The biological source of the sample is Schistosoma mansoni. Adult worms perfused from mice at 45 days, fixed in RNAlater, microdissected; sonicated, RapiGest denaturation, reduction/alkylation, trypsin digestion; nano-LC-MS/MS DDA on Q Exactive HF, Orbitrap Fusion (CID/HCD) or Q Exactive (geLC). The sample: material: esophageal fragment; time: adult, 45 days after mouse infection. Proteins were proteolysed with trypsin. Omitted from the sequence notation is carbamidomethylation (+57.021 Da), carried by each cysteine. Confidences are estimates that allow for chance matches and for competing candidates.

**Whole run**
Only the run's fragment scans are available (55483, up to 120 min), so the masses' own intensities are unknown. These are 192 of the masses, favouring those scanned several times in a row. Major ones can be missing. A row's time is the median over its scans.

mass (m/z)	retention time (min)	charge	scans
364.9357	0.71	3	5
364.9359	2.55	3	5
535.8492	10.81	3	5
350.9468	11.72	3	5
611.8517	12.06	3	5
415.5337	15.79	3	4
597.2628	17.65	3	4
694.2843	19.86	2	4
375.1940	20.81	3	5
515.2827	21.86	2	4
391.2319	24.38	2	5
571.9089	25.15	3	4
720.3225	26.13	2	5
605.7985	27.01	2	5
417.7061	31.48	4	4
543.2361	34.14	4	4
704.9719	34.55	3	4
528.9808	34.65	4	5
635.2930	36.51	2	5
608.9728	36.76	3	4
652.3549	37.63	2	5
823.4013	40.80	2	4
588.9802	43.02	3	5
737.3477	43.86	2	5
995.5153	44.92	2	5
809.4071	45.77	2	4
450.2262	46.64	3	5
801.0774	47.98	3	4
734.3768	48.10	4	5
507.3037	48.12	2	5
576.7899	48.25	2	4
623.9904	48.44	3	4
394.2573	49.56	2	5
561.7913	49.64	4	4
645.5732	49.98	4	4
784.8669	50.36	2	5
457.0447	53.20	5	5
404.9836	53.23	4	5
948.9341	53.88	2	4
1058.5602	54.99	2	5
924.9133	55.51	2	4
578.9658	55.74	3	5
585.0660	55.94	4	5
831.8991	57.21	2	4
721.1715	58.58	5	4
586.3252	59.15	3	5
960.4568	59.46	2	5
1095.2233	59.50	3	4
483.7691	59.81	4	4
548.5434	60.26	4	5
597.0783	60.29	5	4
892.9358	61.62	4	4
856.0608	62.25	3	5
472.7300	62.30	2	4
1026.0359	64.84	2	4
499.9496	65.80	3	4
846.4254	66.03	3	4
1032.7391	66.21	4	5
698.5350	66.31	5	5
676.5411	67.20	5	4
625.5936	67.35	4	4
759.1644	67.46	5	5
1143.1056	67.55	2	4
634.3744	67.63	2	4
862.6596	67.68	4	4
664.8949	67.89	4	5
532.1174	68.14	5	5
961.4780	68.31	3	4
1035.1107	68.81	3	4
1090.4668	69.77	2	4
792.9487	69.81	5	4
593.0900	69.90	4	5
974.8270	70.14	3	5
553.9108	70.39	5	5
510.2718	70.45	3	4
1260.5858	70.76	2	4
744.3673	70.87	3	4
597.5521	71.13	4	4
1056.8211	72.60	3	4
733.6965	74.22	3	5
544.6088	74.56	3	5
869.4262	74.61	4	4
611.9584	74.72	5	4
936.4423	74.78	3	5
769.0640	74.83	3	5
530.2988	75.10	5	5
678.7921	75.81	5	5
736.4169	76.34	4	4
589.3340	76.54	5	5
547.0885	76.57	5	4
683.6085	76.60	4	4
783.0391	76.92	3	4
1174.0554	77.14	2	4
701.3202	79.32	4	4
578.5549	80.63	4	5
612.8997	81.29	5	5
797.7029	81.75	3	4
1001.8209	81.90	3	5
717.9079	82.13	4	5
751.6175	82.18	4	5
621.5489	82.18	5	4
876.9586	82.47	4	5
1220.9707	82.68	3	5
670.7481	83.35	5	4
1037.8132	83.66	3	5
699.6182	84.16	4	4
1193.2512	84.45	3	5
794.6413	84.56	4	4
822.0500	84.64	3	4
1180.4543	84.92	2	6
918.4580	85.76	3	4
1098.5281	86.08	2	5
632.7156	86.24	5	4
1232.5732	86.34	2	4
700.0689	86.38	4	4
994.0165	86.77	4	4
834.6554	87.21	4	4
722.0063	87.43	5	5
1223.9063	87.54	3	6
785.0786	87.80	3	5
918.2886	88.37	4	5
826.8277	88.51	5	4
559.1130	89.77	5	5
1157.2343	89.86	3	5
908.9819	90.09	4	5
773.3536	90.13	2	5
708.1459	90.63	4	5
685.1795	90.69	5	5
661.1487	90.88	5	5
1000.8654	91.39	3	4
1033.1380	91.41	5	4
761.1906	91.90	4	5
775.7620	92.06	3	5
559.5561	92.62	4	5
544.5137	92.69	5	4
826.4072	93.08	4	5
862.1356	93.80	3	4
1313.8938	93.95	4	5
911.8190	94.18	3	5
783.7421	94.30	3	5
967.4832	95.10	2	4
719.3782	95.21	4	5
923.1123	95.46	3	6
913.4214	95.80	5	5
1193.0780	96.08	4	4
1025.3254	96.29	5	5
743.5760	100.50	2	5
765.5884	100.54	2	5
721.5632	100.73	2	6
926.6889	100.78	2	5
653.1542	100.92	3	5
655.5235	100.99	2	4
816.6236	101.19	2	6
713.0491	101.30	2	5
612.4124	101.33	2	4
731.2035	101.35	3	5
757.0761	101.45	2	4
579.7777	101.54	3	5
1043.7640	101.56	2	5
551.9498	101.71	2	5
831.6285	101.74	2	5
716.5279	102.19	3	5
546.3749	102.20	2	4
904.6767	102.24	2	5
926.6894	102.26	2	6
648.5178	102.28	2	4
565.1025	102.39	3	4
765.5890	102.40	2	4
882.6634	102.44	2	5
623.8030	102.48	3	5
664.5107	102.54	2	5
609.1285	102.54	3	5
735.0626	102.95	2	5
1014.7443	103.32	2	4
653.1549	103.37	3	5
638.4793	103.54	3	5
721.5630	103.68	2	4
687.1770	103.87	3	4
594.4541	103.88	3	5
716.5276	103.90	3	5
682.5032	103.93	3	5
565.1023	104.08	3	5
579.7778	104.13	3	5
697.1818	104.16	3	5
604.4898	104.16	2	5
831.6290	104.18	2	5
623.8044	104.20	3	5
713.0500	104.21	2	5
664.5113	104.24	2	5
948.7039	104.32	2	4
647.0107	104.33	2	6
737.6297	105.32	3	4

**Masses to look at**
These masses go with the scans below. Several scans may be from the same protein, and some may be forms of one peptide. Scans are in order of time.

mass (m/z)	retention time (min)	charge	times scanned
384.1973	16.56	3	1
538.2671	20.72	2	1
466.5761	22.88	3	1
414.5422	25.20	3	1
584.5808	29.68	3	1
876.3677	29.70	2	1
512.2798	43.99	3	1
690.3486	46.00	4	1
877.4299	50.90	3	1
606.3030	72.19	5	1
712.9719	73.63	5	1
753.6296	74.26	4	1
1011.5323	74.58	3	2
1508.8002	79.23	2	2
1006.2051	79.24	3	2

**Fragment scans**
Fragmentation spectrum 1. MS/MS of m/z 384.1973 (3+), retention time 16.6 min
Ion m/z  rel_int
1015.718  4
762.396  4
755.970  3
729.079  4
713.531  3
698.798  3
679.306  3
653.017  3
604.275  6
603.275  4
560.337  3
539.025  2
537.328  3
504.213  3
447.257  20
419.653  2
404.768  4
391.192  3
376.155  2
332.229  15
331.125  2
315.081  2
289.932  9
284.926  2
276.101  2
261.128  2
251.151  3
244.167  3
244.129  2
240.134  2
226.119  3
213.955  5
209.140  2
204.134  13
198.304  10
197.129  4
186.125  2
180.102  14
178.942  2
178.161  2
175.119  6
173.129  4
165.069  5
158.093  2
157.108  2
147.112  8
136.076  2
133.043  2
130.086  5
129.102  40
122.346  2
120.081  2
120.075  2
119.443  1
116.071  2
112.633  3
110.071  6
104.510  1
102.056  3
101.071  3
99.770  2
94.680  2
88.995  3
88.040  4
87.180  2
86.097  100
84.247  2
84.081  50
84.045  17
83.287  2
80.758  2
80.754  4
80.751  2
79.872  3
First choice: IM[+15.9949]QDSIDKGK
Probability correct: 99%
Close rivals: nothing close
From: Smp_202690 (A0A3Q0KV25)
Fragment ions:
* 147.112 = y1
* 204.134 = y2
* 332.229 = y3
* 447.257 = y4
* 560.337 = y5
* 762.396 = y7
* 261.128 = b2
* 504.213 = b4
* 129.102 = y1-H2O
* 130.086 = y1-NH3
* 186.125 = y2-H2O
* 197.129 = b2-CH4SO
* 331.125 = int. QDS
* 84.045 = imm Q-NH3
* 84.081 = imm K-NH3
* 86.097 = imm L/I
* 88.040 = imm D
* 101.071 = imm Q

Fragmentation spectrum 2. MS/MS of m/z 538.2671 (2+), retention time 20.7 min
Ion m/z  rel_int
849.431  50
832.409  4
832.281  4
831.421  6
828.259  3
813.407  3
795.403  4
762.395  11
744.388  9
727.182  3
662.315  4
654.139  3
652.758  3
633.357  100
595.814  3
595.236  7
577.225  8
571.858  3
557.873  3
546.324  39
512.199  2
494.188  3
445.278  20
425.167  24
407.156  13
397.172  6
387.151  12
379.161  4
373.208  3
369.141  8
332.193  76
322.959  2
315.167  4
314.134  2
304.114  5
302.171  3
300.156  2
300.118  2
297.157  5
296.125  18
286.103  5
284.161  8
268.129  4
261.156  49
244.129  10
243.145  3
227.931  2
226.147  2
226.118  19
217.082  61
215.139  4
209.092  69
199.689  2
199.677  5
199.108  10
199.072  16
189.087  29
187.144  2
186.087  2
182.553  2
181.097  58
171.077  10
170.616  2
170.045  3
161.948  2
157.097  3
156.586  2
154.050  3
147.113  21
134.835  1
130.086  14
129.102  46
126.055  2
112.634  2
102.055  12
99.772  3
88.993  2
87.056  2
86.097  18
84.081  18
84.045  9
First choice: EPSESTIANK
Probability correct: 99%
Close rivals: nothing close
From: ANK_REP_REGION domain-containing protein (A0A3Q0KJ74)
Fragment ions:
* 147.113 = y1
* 261.156 = y2
* 332.193 = y3
* 445.278 = y4
* 546.324 = y5
* 633.357 = y6
* 762.395 = y7
* 849.431 = y8
* 314.134 = b3
* 129.102 = y1-H2O
* 130.086 = y1-NH3
* 243.145 = y2-H2O
* 244.129 = y2-NH3
* 315.167 = y3-NH3
* 744.388 = y7-H2O
* 831.421 = y8-H2O
* 832.409 = y8-NH3
* 209.092 = b2-H2O
* 296.125 = b3-H2O
* 425.167 = b4-H2O
* 512.199 = b5-H2O
* 102.055 = a1
* 199.108 = a2
* 171.077 = int. ST-H2O
* 186.087 = int. AN
* 187.144 = int. TI-CO
* 189.087 = int. ST
* 199.072 = int. SE-H2O
* 215.139 = int. TI
* 217.082 = int. SE
* 284.161 = int. STI-H2O
* 286.103 = int. SES-H2O
* 302.171 = int. STI
* 304.114 = int. SES
* 373.208 = int. STIA
* 84.045 = imm E-H2O
* 84.081 = imm K-NH3
* 86.097 = imm L/I
* 87.056 = imm N

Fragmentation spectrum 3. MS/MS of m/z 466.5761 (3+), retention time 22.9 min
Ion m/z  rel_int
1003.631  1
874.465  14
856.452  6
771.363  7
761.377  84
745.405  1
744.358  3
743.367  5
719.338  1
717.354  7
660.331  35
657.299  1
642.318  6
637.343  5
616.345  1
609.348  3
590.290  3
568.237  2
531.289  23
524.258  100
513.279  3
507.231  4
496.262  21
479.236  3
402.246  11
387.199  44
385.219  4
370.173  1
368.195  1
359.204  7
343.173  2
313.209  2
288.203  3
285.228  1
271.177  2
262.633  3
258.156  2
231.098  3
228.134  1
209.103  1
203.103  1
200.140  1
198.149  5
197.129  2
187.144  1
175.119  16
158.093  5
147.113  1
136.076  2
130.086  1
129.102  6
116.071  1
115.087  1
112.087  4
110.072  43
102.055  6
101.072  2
First choice: RTEHLTEENLR
Probability correct: 99%
Close rivals: nothing close
From: ANK_REP_REGION domain-containing protein (A0A3Q0KJ74)
Fragment ions:
* 175.119 = y1
* 288.203 = y2
* 402.246 = y3
* 531.289 = y4
* 660.331 = y5
* 761.377 = y6
* 874.465 = y7
* 258.156 = b2
* 387.199 = b3
* 524.258 = b4
* 262.633 = b4 2+
* 637.343 = b5
* 158.093 = y1-NH3
* 271.177 = y2-NH3
* 385.219 = y3-NH3
* 513.279 = y4-H2O
* 642.318 = y5-H2O
* 743.367 = y6-H2O
* 744.358 = y6-NH3
* 856.452 = y7-H2O
* 370.173 = b3-NH3
* 507.231 = b4-NH3
* 359.204 = a3
* 496.262 = a4
* 609.348 = a5
* 200.140 = int. NL-CO
* 203.103 = int. TE-CO
* 228.134 = int. NL
* 231.098 = int. TE
* 102.055 = imm E
* 110.072 = imm H
* 112.087 = imm R-NH3

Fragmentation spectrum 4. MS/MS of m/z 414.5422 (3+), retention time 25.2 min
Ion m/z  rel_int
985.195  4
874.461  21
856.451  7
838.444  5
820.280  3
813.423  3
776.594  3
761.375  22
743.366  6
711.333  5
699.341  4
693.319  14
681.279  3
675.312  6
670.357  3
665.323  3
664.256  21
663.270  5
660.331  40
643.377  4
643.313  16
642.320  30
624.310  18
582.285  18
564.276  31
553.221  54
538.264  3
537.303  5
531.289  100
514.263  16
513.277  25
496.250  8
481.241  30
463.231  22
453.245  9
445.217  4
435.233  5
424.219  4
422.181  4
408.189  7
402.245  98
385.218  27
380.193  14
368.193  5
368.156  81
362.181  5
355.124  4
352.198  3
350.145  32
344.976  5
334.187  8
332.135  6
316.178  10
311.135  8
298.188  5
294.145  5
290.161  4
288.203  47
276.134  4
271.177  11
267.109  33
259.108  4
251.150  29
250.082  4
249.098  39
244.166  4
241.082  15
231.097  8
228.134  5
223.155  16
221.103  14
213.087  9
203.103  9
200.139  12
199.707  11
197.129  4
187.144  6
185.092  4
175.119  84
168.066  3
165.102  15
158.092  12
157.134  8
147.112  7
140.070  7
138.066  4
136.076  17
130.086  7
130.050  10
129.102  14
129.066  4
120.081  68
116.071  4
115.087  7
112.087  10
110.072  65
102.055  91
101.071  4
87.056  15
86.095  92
Compared with scan 3, the neutral mass is about 156.10 Da lighter. The peaks in common include that scan's y1, y2, y3, y4, y5, y6 and y7. Moved by the same mass: that scan's b3 to 231.097 (b2 here), b4 to 368.156 (b3 here), b5 to 481.241 (b4 here).
First choice: TEHLTEENLR
Probability correct: 99%
Close rivals: nothing close
From: ANK_REP_REGION domain-containing protein (A0A3Q0KJ74)
Fragment ions:
* 175.119 = y1
* 288.203 = y2
* 402.245 = y3
* 531.289 = y4
* 660.331 = y5
* 761.375 = y6
* 874.461 = y7
* 231.097 = b2
* 368.156 = b3
* 481.241 = b4
* 582.285 = b5
* 711.333 = b6
* 158.092 = y1-NH3
* 271.177 = y2-NH3
* 385.218 = y3-NH3
* 513.277 = y4-H2O
* 514.263 = y4-NH3
* 642.320 = y5-H2O
* 743.366 = y6-H2O
* 856.451 = y7-H2O
* 213.087 = b2-H2O
* 350.145 = b3-H2O
* 463.231 = b4-H2O
* 564.276 = b5-H2O
* 693.319 = b6-H2O
* 203.103 = a2
* 453.245 = a4
* 200.139 = int. NL-CO
* 223.155 = int. HL-CO
* 228.134 = int. NL
* 249.098 = int. EH-H2O
* 251.150 = int. HL
* 267.109 = int. EH
* 334.187 = int. HLT-H2O
* 352.198 = int. HLT
* 362.181 = int. EHL-H2O
* 380.193 = int. EHL
* 86.095 = imm L/I
* 87.056 = imm N
* 102.055 = imm E
* 110.072 = imm H
* 112.087 = imm R-NH3

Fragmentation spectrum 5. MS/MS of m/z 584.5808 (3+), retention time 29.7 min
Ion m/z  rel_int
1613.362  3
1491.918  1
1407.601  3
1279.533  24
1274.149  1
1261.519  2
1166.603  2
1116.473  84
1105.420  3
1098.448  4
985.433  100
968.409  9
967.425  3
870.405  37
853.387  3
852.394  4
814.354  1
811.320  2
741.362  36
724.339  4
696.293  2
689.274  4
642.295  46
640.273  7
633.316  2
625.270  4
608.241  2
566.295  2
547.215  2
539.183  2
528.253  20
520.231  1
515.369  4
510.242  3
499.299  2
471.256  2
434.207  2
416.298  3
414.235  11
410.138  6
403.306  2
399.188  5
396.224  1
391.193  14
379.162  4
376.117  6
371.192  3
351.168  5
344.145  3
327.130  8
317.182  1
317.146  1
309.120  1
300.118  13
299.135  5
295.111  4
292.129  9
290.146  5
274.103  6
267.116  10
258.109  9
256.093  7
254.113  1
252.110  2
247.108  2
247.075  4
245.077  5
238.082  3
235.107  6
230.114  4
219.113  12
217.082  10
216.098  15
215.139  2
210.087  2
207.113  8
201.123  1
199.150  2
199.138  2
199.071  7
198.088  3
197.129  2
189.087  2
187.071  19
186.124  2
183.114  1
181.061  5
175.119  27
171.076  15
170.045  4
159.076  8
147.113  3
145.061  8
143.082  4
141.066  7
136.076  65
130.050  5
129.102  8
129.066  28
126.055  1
First choice: AGESGAYMDEVNHTDR
Probability correct: 99%
Close rivals: nothing close
From: ANK_REP_REGION domain-containing protein (A0A3Q0KJ74)
Fragment ions:
* 175.119 = y1
* 290.146 = y2
* 391.193 = y3
* 528.253 = y4
* 642.295 = y5
* 741.362 = y6
* 870.405 = y7
* 985.433 = y8
* 1116.473 = y9
* 1279.533 = y10
* 640.273 = y10 2+
* 1407.601 = y12
* 129.066 = b2
* 258.109 = b3
* 510.242 = y4-H2O
* 625.270 = y5-NH3
* 724.339 = y6-NH3
* 852.394 = y7-H2O
* 853.387 = y7-NH3
* 967.425 = y8-H2O
* 968.409 = y8-NH3
* 1261.519 = y10-H2O
* 327.130 = b4-H2O
* 230.114 = a3
* 145.061 = int. SG
* 159.076 = int. GE-CO
* 187.071 = int. GE
* 189.087 = int. ES-CO
* 198.088 = int. SGA-H2O
* 199.071 = int. ES-H2O
* 207.113 = int. AY-CO
* 216.098 = int. SGA
* 217.082 = int. ES
* 235.107 = int. AY
* 245.077 = int. DE
* 247.075 = int. MD
* 252.110 = int. NH
* 256.093 = int. GES-H2O
* 267.116 = int. YM-CO
* 274.103 = int. GES
* 292.129 = int. GAY
* 295.111 = int. YM
* 344.145 = int. DEV
* 376.117 = int. MDE
* 379.162 = int. SGAY
* 410.138 = int. YMD
* 539.183 = int. YMDE
* 136.076 = imm Y

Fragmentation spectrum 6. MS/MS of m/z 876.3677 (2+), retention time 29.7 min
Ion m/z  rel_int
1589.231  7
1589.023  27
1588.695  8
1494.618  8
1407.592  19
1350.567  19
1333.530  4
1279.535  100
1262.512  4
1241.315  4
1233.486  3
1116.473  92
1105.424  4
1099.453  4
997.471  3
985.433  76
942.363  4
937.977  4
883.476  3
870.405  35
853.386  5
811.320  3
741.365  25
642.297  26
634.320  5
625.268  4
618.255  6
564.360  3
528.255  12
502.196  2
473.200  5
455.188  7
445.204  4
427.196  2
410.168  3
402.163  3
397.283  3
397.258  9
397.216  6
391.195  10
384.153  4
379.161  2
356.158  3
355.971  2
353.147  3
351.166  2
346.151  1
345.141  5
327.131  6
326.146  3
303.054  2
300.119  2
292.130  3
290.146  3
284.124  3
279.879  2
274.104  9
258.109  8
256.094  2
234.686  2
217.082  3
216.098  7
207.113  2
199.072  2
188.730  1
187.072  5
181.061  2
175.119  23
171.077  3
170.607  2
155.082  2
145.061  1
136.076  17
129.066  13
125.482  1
The same neutral mass as scan 5, in a different charge state and at about the same time. The peaks in common include scan 5's y4, y5, y6, y7, y8, y9, y10 and y12.
First choice: AGESGAYMDEVNHTDR
Probability correct: 99%
Close rivals: nothing close
From: ANK_REP_REGION domain-containing protein (A0A3Q0KJ74)
Fragment ions:
* 175.119 = y1
* 290.146 = y2
* 391.195 = y3
* 528.255 = y4
* 642.297 = y5
* 741.365 = y6
* 870.405 = y7
* 985.433 = y8
* 1116.473 = y9
* 1279.535 = y10
* 1350.567 = y11
* 1407.592 = y12
* 1494.618 = y13
* 129.066 = b2
* 258.109 = b3
* 345.141 = b4
* 402.163 = b5
* 473.200 = b6
* 625.268 = y5-NH3
* 853.386 = y7-NH3
* 1099.453 = y9-NH3
* 1262.512 = y10-NH3
* 327.131 = b4-H2O
* 384.153 = b5-H2O
* 455.188 = b6-H2O
* 618.255 = b7-H2O
* 445.204 = a6
* 145.061 = int. SG
* 187.072 = int. GE
* 199.072 = int. ES-H2O
* 216.098 = int. SGA
* 217.082 = int. ES
* 256.094 = int. GES-H2O
* 274.104 = int. GES
* 292.130 = int. GAY
* 379.161 = int. SGAY
* 136.076 = imm Y

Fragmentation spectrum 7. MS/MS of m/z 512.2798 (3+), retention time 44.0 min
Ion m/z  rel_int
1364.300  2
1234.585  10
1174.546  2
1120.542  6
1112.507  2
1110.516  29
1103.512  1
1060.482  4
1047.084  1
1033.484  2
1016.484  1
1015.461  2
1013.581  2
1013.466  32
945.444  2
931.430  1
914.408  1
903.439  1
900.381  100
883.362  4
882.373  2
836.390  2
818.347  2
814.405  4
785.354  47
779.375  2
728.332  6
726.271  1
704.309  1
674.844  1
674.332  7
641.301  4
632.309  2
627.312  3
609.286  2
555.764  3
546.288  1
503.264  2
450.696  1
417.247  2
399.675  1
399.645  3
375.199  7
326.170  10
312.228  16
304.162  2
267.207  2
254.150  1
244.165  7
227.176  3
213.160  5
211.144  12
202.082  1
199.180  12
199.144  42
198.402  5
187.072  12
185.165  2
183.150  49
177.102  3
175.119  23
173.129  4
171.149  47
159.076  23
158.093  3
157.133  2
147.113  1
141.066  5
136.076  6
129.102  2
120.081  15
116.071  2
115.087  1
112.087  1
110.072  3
First choice: VVLLPIDGSEHAER
Probability correct: 99%
Close rivals: nothing close
From: Smp_202690 (A0A3Q0KV25)
Fragment ions:
* 175.119 = y1
* 304.162 = y2
* 375.199 = y3
* 641.301 = y5
* 728.332 = y6
* 785.354 = y7
* 900.381 = y8
* 450.696 = y8 2+
* 1013.466 = y9
* 1110.516 = y10
* 555.764 = y10 2+
* 199.144 = b2
* 312.228 = b3
* 158.093 = y1-NH3
* 882.373 = y8-H2O
* 883.362 = y8-NH3
* 171.149 = a2
* 183.150 = int. LP-CO
* 185.165 = int. VL-CO
* 199.180 = int. LL-CO
* 211.144 = int. LP
* 213.160 = int. VL
* 227.176 = int. LL
* 326.170 = int. PID
* 110.072 = imm H
* 112.087 = imm R-NH3
Another precursor seems to contribute: KTFSYAGFEMQPK [z=3] - y1 147.113, y2 244.165, y4 503.264, b5 627.312, y5 632.309, y6 779.375

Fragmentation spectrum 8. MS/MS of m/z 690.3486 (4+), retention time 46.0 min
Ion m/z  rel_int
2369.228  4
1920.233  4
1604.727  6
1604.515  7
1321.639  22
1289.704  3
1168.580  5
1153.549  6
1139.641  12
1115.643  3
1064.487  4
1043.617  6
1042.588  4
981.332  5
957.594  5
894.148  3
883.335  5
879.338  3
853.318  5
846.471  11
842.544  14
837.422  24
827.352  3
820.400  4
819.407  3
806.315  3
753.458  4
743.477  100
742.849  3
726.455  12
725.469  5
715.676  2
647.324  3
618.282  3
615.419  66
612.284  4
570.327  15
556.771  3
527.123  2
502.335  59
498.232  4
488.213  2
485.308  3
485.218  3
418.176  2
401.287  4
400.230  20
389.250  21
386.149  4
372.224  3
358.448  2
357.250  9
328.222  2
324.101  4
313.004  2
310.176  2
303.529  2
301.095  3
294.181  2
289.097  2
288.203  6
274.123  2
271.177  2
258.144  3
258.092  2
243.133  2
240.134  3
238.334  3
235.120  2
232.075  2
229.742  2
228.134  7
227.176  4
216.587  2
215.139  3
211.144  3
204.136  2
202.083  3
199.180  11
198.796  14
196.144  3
First choice: KETINNHPCQVYCASNVQIITLR
Probability correct: 99%
Close rivals: nothing close
From: ANK_REP_REGION domain-containing protein (A0A3Q0KJ74)
Fragment ions:
* 288.203 = y2
* 389.250 = y3
* 502.335 = y4
* 615.419 = y5
* 743.477 = y6
* 842.544 = y7
* 1043.617 = y9
* 258.144 = b2
* 837.422 = b7
* 1321.639 = b11
* 742.849 = b12 2+
* 271.177 = y2-NH3
* 372.224 = y3-NH3
* 485.308 = y4-NH3
* 725.469 = y6-H2O
* 726.455 = y6-NH3
* 240.134 = b2-H2O
* 819.407 = b7-H2O
* 820.400 = b7-NH3
* 199.180 = int. II-CO
* 202.083 = int. SN
* 215.139 = int. TI
* 227.176 = int. II
* 228.134 = int. IN
* 232.075 = int. CA
* 235.120 = int. HP
* 258.092 = int. PC
* 289.097 = int. CQ
* 324.101 = int. YC
* 328.222 = int. IIT
* 386.149 = int. PCQ
* 485.218 = int. PCQV

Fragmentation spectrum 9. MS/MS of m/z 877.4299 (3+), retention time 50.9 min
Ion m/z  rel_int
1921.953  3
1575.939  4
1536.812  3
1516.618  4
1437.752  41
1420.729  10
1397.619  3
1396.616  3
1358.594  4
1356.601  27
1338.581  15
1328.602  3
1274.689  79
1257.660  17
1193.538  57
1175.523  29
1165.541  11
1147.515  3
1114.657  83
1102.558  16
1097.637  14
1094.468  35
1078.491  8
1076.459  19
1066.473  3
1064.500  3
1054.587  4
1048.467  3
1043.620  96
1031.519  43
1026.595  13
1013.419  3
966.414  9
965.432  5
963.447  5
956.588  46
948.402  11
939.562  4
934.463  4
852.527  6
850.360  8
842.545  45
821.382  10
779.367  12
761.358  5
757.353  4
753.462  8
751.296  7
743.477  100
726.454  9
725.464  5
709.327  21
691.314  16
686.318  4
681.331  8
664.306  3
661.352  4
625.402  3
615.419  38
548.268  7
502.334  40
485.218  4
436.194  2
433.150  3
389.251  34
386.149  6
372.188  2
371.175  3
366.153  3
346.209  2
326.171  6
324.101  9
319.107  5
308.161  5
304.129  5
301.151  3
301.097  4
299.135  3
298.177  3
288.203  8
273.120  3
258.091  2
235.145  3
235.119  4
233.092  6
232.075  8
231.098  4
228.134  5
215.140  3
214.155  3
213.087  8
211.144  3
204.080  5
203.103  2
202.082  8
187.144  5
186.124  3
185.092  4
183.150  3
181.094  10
Compared with scan 8, this peptide measures about 128.10 Da lighter. Recurring here: scan 8's y2, y3, y4, y5, y6, y7 and y9. Shifted by that mass: that scan's b7 to 709.327 (b6 here), b11 to 1193.538 (b10 here).
First choice: ETINNHPCQVYCASNVQIITLR
Probability correct: 99%
Close rivals: nothing close
From: ANK_REP_REGION domain-containing protein (A0A3Q0KJ74)
Fragment ions:
* 288.203 = y2
* 389.251 = y3
* 502.334 = y4
* 615.419 = y5
* 743.477 = y6
* 842.545 = y7
* 956.588 = y8
* 1043.620 = y9
* 1114.657 = y10
* 1274.689 = y11
* 1437.752 = y12
* 1536.812 = y13
* 1921.953 = y16
* 231.098 = b2
* 709.327 = b6
* 966.414 = b8
* 1094.468 = b9
* 1193.538 = b10
* 1356.601 = b11
* 1516.618 = b12
* 186.124 = y3-H2O 2+
* 725.464 = y6-H2O
* 726.454 = y6-NH3
* 939.562 = y8-NH3
* 1026.595 = y9-NH3
* 1097.637 = y10-NH3
* 1257.660 = y11-NH3
* 1420.729 = y12-NH3
* 213.087 = b2-H2O
* 326.171 = b3-H2O
* 691.314 = b6-H2O
* 948.402 = b8-H2O
* 1076.459 = b9-H2O
* 1175.523 = b10-H2O
* 1338.581 = b11-H2O
* 203.103 = a2
* 681.331 = a6
* 1066.473 = a9
* 1165.541 = a10
* 1328.602 = a11
* 187.144 = int. TI-CO
* 202.082 = int. SN
* 204.080 = int. CA-CO
* 215.140 = int. TI
* 228.134 = int. IN
* 232.075 = int. CA
* 235.119 = int. HP
* 258.091 = int. PC
* 273.120 = int. ASN
* 301.097 = int. CAS-H2O
* 301.151 = int. SNV
* 319.107 = int. CAS
* 324.101 = int. YC
* 366.153 = int. NNH
* 372.188 = int. ASNV
* 386.149 = int. PCQ
* 433.150 = int. CASN
* 485.218 = int. PCQV

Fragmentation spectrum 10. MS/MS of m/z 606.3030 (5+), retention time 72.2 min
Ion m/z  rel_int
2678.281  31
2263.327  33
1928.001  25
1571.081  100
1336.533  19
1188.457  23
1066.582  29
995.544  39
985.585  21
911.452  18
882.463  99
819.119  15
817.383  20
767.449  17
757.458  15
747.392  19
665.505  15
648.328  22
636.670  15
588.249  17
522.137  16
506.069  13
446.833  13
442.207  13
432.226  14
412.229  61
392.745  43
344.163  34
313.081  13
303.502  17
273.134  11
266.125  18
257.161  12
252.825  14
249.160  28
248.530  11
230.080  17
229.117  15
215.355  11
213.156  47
First choice: VLYPLHYHVWNNDYM[+15.9949]ALDELLHQK
Probability correct: 90%
Close rivals: nothing close
From: ANK_REP_REGION domain-containing protein (A0A3Q0KJ74)
Fragment ions:
* 412.229 = y3
* 882.463 = y7
* 995.544 = y8
* 1066.582 = y9
* 213.156 = b2
* 257.161 = y2-H2O
* 817.383 = b13-H2O 2+
* 747.392 = int. PLHYHV

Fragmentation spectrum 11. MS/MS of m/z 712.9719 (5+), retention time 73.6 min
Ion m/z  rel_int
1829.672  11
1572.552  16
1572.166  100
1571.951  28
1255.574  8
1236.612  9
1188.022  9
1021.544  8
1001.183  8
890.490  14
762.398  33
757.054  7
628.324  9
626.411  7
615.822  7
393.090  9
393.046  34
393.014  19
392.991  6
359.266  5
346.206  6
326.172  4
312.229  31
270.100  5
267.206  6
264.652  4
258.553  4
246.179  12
First choice: VVLLPIDGSEHAERAFQWYLTNMKSSNDIVK
Probability correct: 60%
Close rivals: nothing close
From: Smp_202690 (A0A3Q0KV25), if the peptide is right
Fragment ions:
* 246.179 = y2
* 359.266 = y3
* 762.398 = y7
* 890.490 = y8
* 1021.544 = y9
* 1236.612 = y11
* 312.229 = b3
* 326.172 = int. PID

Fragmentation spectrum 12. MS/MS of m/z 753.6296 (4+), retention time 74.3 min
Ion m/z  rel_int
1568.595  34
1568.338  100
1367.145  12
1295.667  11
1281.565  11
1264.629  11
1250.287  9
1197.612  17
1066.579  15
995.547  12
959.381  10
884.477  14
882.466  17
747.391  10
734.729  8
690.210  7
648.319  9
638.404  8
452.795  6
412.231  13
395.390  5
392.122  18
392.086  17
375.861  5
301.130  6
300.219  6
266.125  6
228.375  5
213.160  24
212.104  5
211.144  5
Against scan 10, the neutral mass is about 15.99 Da lighter. Recurring here: scan 10's b2, y3, y7, y8 and y9.
First choice: VLYPLHYHVWNNDYMALDELLHQK
Probability correct: 90%
Close rivals: nothing close
From: ANK_REP_REGION domain-containing protein (A0A3Q0KJ74)
Fragment ions:
* 412.231 = y3
* 638.404 = y5
* 882.466 = y7
* 995.547 = y8
* 1066.579 = y9
* 1197.612 = y10
* 213.160 = b2
* 747.391 = int. PLHYHV

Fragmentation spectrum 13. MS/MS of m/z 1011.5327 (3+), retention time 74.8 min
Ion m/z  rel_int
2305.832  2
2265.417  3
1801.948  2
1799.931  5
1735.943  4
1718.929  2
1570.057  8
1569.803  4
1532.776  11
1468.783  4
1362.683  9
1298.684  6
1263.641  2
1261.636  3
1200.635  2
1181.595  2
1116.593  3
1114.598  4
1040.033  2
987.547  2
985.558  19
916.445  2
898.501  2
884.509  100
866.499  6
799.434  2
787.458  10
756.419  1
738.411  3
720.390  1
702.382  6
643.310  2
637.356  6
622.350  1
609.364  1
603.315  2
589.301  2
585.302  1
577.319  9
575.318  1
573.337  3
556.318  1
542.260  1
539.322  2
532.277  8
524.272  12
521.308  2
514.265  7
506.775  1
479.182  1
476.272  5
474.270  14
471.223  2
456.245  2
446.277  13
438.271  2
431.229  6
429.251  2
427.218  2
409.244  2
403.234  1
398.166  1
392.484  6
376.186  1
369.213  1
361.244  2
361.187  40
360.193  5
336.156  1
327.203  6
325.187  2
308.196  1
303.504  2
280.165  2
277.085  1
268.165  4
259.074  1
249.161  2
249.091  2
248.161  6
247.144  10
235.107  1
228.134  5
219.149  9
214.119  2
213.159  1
First choice: FVNIVEPVYATPAVGLTM[+15.9949]ETPPLTDITK
Probability correct: 99%
Close rivals: nothing close
From: Smp_202690 (A0A3Q0KV25)
Fragment ions:
* 248.161 = y2
* 361.244 = y3
* 476.272 = y4
* 577.319 = y5
* 787.458 = y7
* 884.509 = y8
* 985.558 = y9
* 1114.598 = y10
* 1261.636 = y11
* 1362.683 = y12
* 1532.776 = y14
* 1799.931 = y17
* 247.144 = b2
* 361.187 = b3
* 474.270 = b4
* 573.337 = b5
* 702.382 = b6
* 799.434 = b7
* 898.501 = b8
* 866.499 = y8-H2O
* 1298.684 = y12-CH4SO
* 1468.783 = y14-CH4SO
* 1735.943 = y17-CH4SO
* 556.318 = b5-NH3
* 219.149 = a2
* 446.277 = a4
* 213.159 = int. IV
* 214.119 = int. VN
* 228.134 = int. NI
* 235.107 = int. YA
* 249.091 = int. TM[+15.9949]
* 259.074 = int. M[+15.9949]E-H2O
* 268.165 = int. PAV
* 277.085 = int. M[+15.9949]E
* 308.196 = int. PPL
* 325.187 = int. PAVG
* 327.203 = int. VNI
* 336.156 = int. YAT
* 360.193 = int. PVY
* 369.213 = int. TPAV
* 409.244 = int. TPPL
* 427.218 = int. PLTD
* 431.229 = int. PVYA
* 438.271 = int. PAVGL
* 456.245 = int. NIVE
* 479.182 = int. TM[+15.9949]ET
* 524.272 = int. PPLTD
* 532.277 = int. PVYAT
* 539.322 = int. PAVGLT
* 637.356 = int. PPLTDI

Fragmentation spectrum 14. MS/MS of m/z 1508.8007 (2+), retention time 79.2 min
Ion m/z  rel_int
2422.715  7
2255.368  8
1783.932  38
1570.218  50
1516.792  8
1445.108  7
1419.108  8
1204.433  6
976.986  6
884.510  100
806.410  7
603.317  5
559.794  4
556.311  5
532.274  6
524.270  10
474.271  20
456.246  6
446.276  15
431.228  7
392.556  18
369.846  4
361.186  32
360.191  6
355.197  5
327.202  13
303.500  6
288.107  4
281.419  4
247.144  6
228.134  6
Against scan 13, this peptide measures about 15.99 Da lighter. The peaks in common include that scan's b2, b3, b4 and y8. Moved by the same mass: that scan's y14 to 1516.792.
First choice: FVNIVEPVYATPAVGLTMETPPLTDITK
Probability correct: 60%
Close rivals: nothing close
From: Smp_202690 (A0A3Q0KV25), if the peptide is right
Fragment ions:
* 884.510 = y8
* 1516.792 = y14
* 247.144 = b2
* 361.186 = b3
* 474.271 = b4
* 556.311 = b5-NH3
* 446.276 = a4
* 228.134 = int. NI
* 327.202 = int. VNI
* 360.191 = int. PVY
* 431.228 = int. PVYA
* 456.246 = int. NIVE
* 524.270 = int. PPLTD
* 532.274 = int. PVYAT

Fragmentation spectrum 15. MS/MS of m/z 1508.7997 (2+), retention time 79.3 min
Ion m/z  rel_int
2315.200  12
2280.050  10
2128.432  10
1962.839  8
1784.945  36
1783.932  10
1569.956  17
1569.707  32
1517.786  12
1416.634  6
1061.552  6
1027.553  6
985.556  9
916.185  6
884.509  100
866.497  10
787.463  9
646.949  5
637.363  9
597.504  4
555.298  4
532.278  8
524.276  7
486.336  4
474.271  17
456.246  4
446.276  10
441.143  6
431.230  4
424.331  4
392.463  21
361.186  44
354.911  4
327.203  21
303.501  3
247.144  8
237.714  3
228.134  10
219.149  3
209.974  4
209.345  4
Relative to scan 13, the neutral mass is about 15.99 Da lighter. Shared peaks include that scan's b2, b3, b4, y7, y8 and y9. Shifted by that mass: scan 13's y17 to 1783.932.
First choice: FVNIVEPVYATPAVGLTMETPPLTDITK
Probability correct: 90%
Close rivals: nothing close
From: Smp_202690 (A0A3Q0KV25)
Fragment ions:
* 787.463 = y7
* 884.509 = y8
* 985.556 = y9
* 1783.932 = y17
* 2315.200 = y22
* 247.144 = b2
* 361.186 = b3
* 474.271 = b4
* 1061.552 = b9
* 866.497 = y8-H2O
* 219.149 = a2
* 446.276 = a4
* 228.134 = int. NI
* 327.203 = int. VNI
* 431.230 = int. PVYA
* 456.246 = int. NIVE
* 532.278 = int. PVYAT

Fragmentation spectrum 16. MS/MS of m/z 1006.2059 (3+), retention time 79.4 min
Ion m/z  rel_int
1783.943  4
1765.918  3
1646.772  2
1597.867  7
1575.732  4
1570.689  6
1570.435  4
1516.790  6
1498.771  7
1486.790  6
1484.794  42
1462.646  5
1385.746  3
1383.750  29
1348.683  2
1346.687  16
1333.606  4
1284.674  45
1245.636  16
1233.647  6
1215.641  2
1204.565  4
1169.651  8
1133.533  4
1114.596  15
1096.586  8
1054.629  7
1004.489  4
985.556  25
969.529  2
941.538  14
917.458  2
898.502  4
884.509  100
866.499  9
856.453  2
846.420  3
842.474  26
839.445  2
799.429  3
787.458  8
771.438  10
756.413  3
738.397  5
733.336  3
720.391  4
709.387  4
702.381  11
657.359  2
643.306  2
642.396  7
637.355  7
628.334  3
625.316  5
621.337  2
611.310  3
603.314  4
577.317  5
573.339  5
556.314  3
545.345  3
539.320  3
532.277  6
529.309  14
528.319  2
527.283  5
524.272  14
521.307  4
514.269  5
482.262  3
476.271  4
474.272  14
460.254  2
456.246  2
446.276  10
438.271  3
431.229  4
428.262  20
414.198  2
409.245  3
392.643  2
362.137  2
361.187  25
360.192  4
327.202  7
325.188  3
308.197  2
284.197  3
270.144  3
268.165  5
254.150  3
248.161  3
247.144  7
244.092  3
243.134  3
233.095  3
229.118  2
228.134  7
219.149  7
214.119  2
The same neutral mass as scan 15, in a different charge state and at about the same time. Recurring here: that scan's b2, b3, b4, y7, y8, y9 and y17.
First choice: FVNIVEPVYATPAVGLTMETPPLTDITK
Probability correct: 99%
Close rivals: nothing close
From: Smp_202690 (A0A3Q0KV25)
Fragment ions:
* 248.161 = y2
* 476.271 = y4
* 577.317 = y5
* 787.458 = y7
* 884.509 = y8
* 985.556 = y9
* 1114.596 = y10
* 1245.636 = y11
* 1346.687 = y12
* 1516.790 = y14
* 1783.943 = y17
* 247.144 = b2
* 361.187 = b3
* 474.272 = b4
* 573.339 = b5
* 702.381 = b6
* 799.429 = b7
* 898.502 = b8
* 1233.647 = b11
* 866.499 = y8-H2O
* 1096.586 = y10-H2O
* 1498.771 = y14-H2O
* 556.314 = b5-NH3
* 1215.641 = b11-H2O
* 219.149 = a2
* 446.276 = a4
* 545.345 = a5
* 771.438 = a7
* 214.119 = int. VN
* 228.134 = int. NI
* 229.118 = int. VE
* 233.095 = int. TM
* 268.165 = int. PAV
* 270.144 = int. ATP
* 308.197 = int. PPL
* 325.188 = int. PAVG
* 327.202 = int. VNI
* 360.192 = int. PVY
* 362.137 = int. TME
* 409.245 = int. TPPL
* 431.229 = int. PVYA
* 438.271 = int. PAVGL
* 456.246 = int. NIVE
* 524.272 = int. PPLTD
* 532.277 = int. PVYAT
* 539.320 = int. PAVGLT
* 637.355 = int. PPLTDI
Another precursor seems to contribute: RLEM[+15.9949]EKEELQAALEEAESALEQEEAK [z=3] - y6 733.336, y7 846.420, y8 917.458, y9 1004.489, y10 1133.533, y11 1204.565, y12 1333.606, y13 1462.646, y14 1575.732, y15 1646.772

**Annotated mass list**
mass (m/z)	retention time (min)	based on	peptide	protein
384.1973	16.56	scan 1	IM[+15.9949]QDSIDKGK	Smp_202690 (A0A3Q0KV25)
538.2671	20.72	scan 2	EPSESTIANK	ANK_REP_REGION domain-containing protein (A0A3Q0KJ74)
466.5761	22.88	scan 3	RTEHLTEENLR	ANK_REP_REGION domain-containing protein (A0A3Q0KJ74)
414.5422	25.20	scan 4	TEHLTEENLR	ANK_REP_REGION domain-containing protein (A0A3Q0KJ74)
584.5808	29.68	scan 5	AGESGAYMDEVNHTDR	ANK_REP_REGION domain-containing protein (A0A3Q0KJ74)
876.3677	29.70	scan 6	AGESGAYMDEVNHTDR	ANK_REP_REGION domain-containing protein (A0A3Q0KJ74)
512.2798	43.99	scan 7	VVLLPIDGSEHAER	Smp_202690 (A0A3Q0KV25)
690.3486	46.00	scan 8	KETINNHPCQVYCASNVQIITLR	ANK_REP_REGION domain-containing protein (A0A3Q0KJ74)
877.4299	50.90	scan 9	ETINNHPCQVYCASNVQIITLR	ANK_REP_REGION domain-containing protein (A0A3Q0KJ74)
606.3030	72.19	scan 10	VLYPLHYHVWNNDYM[+15.9949]ALDELLHQK	ANK_REP_REGION domain-containing protein (A0A3Q0KJ74)
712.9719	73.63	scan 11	VVLLPIDGSEHAERAFQWYLTNMKSSNDIVK (uncertain)	Smp_202690 (A0A3Q0KV25), if the peptide is right
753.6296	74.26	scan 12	VLYPLHYHVWNNDYMALDELLHQK	ANK_REP_REGION domain-containing protein (A0A3Q0KJ74)
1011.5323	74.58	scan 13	FVNIVEPVYATPAVGLTM[+15.9949]ETPPLTDITK	Smp_202690 (A0A3Q0KV25)
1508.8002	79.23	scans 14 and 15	FVNIVEPVYATPAVGLTMETPPLTDITK	Smp_202690 (A0A3Q0KV25)
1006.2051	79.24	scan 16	FVNIVEPVYATPAVGLTMETPPLTDITK	Smp_202690 (A0A3Q0KV25)

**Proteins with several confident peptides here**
- Scans 1, 7, 13, 15 and 16: 3 peptides of Smp_202690 (A0A3Q0KV25). These scans cover residues 10-23 and 41-78 of its 157 residues. Scans 11 and 14 may belong here too.
- Scans 2, 3, 4, 5, 6, 8, 9, 10 and 12: 7 peptides of ANK_REP_REGION domain-containing protein (A0A3Q0KJ74). These scans cover residues 8-31, 182-197, 237-246 and 278-311 of its 685 residues.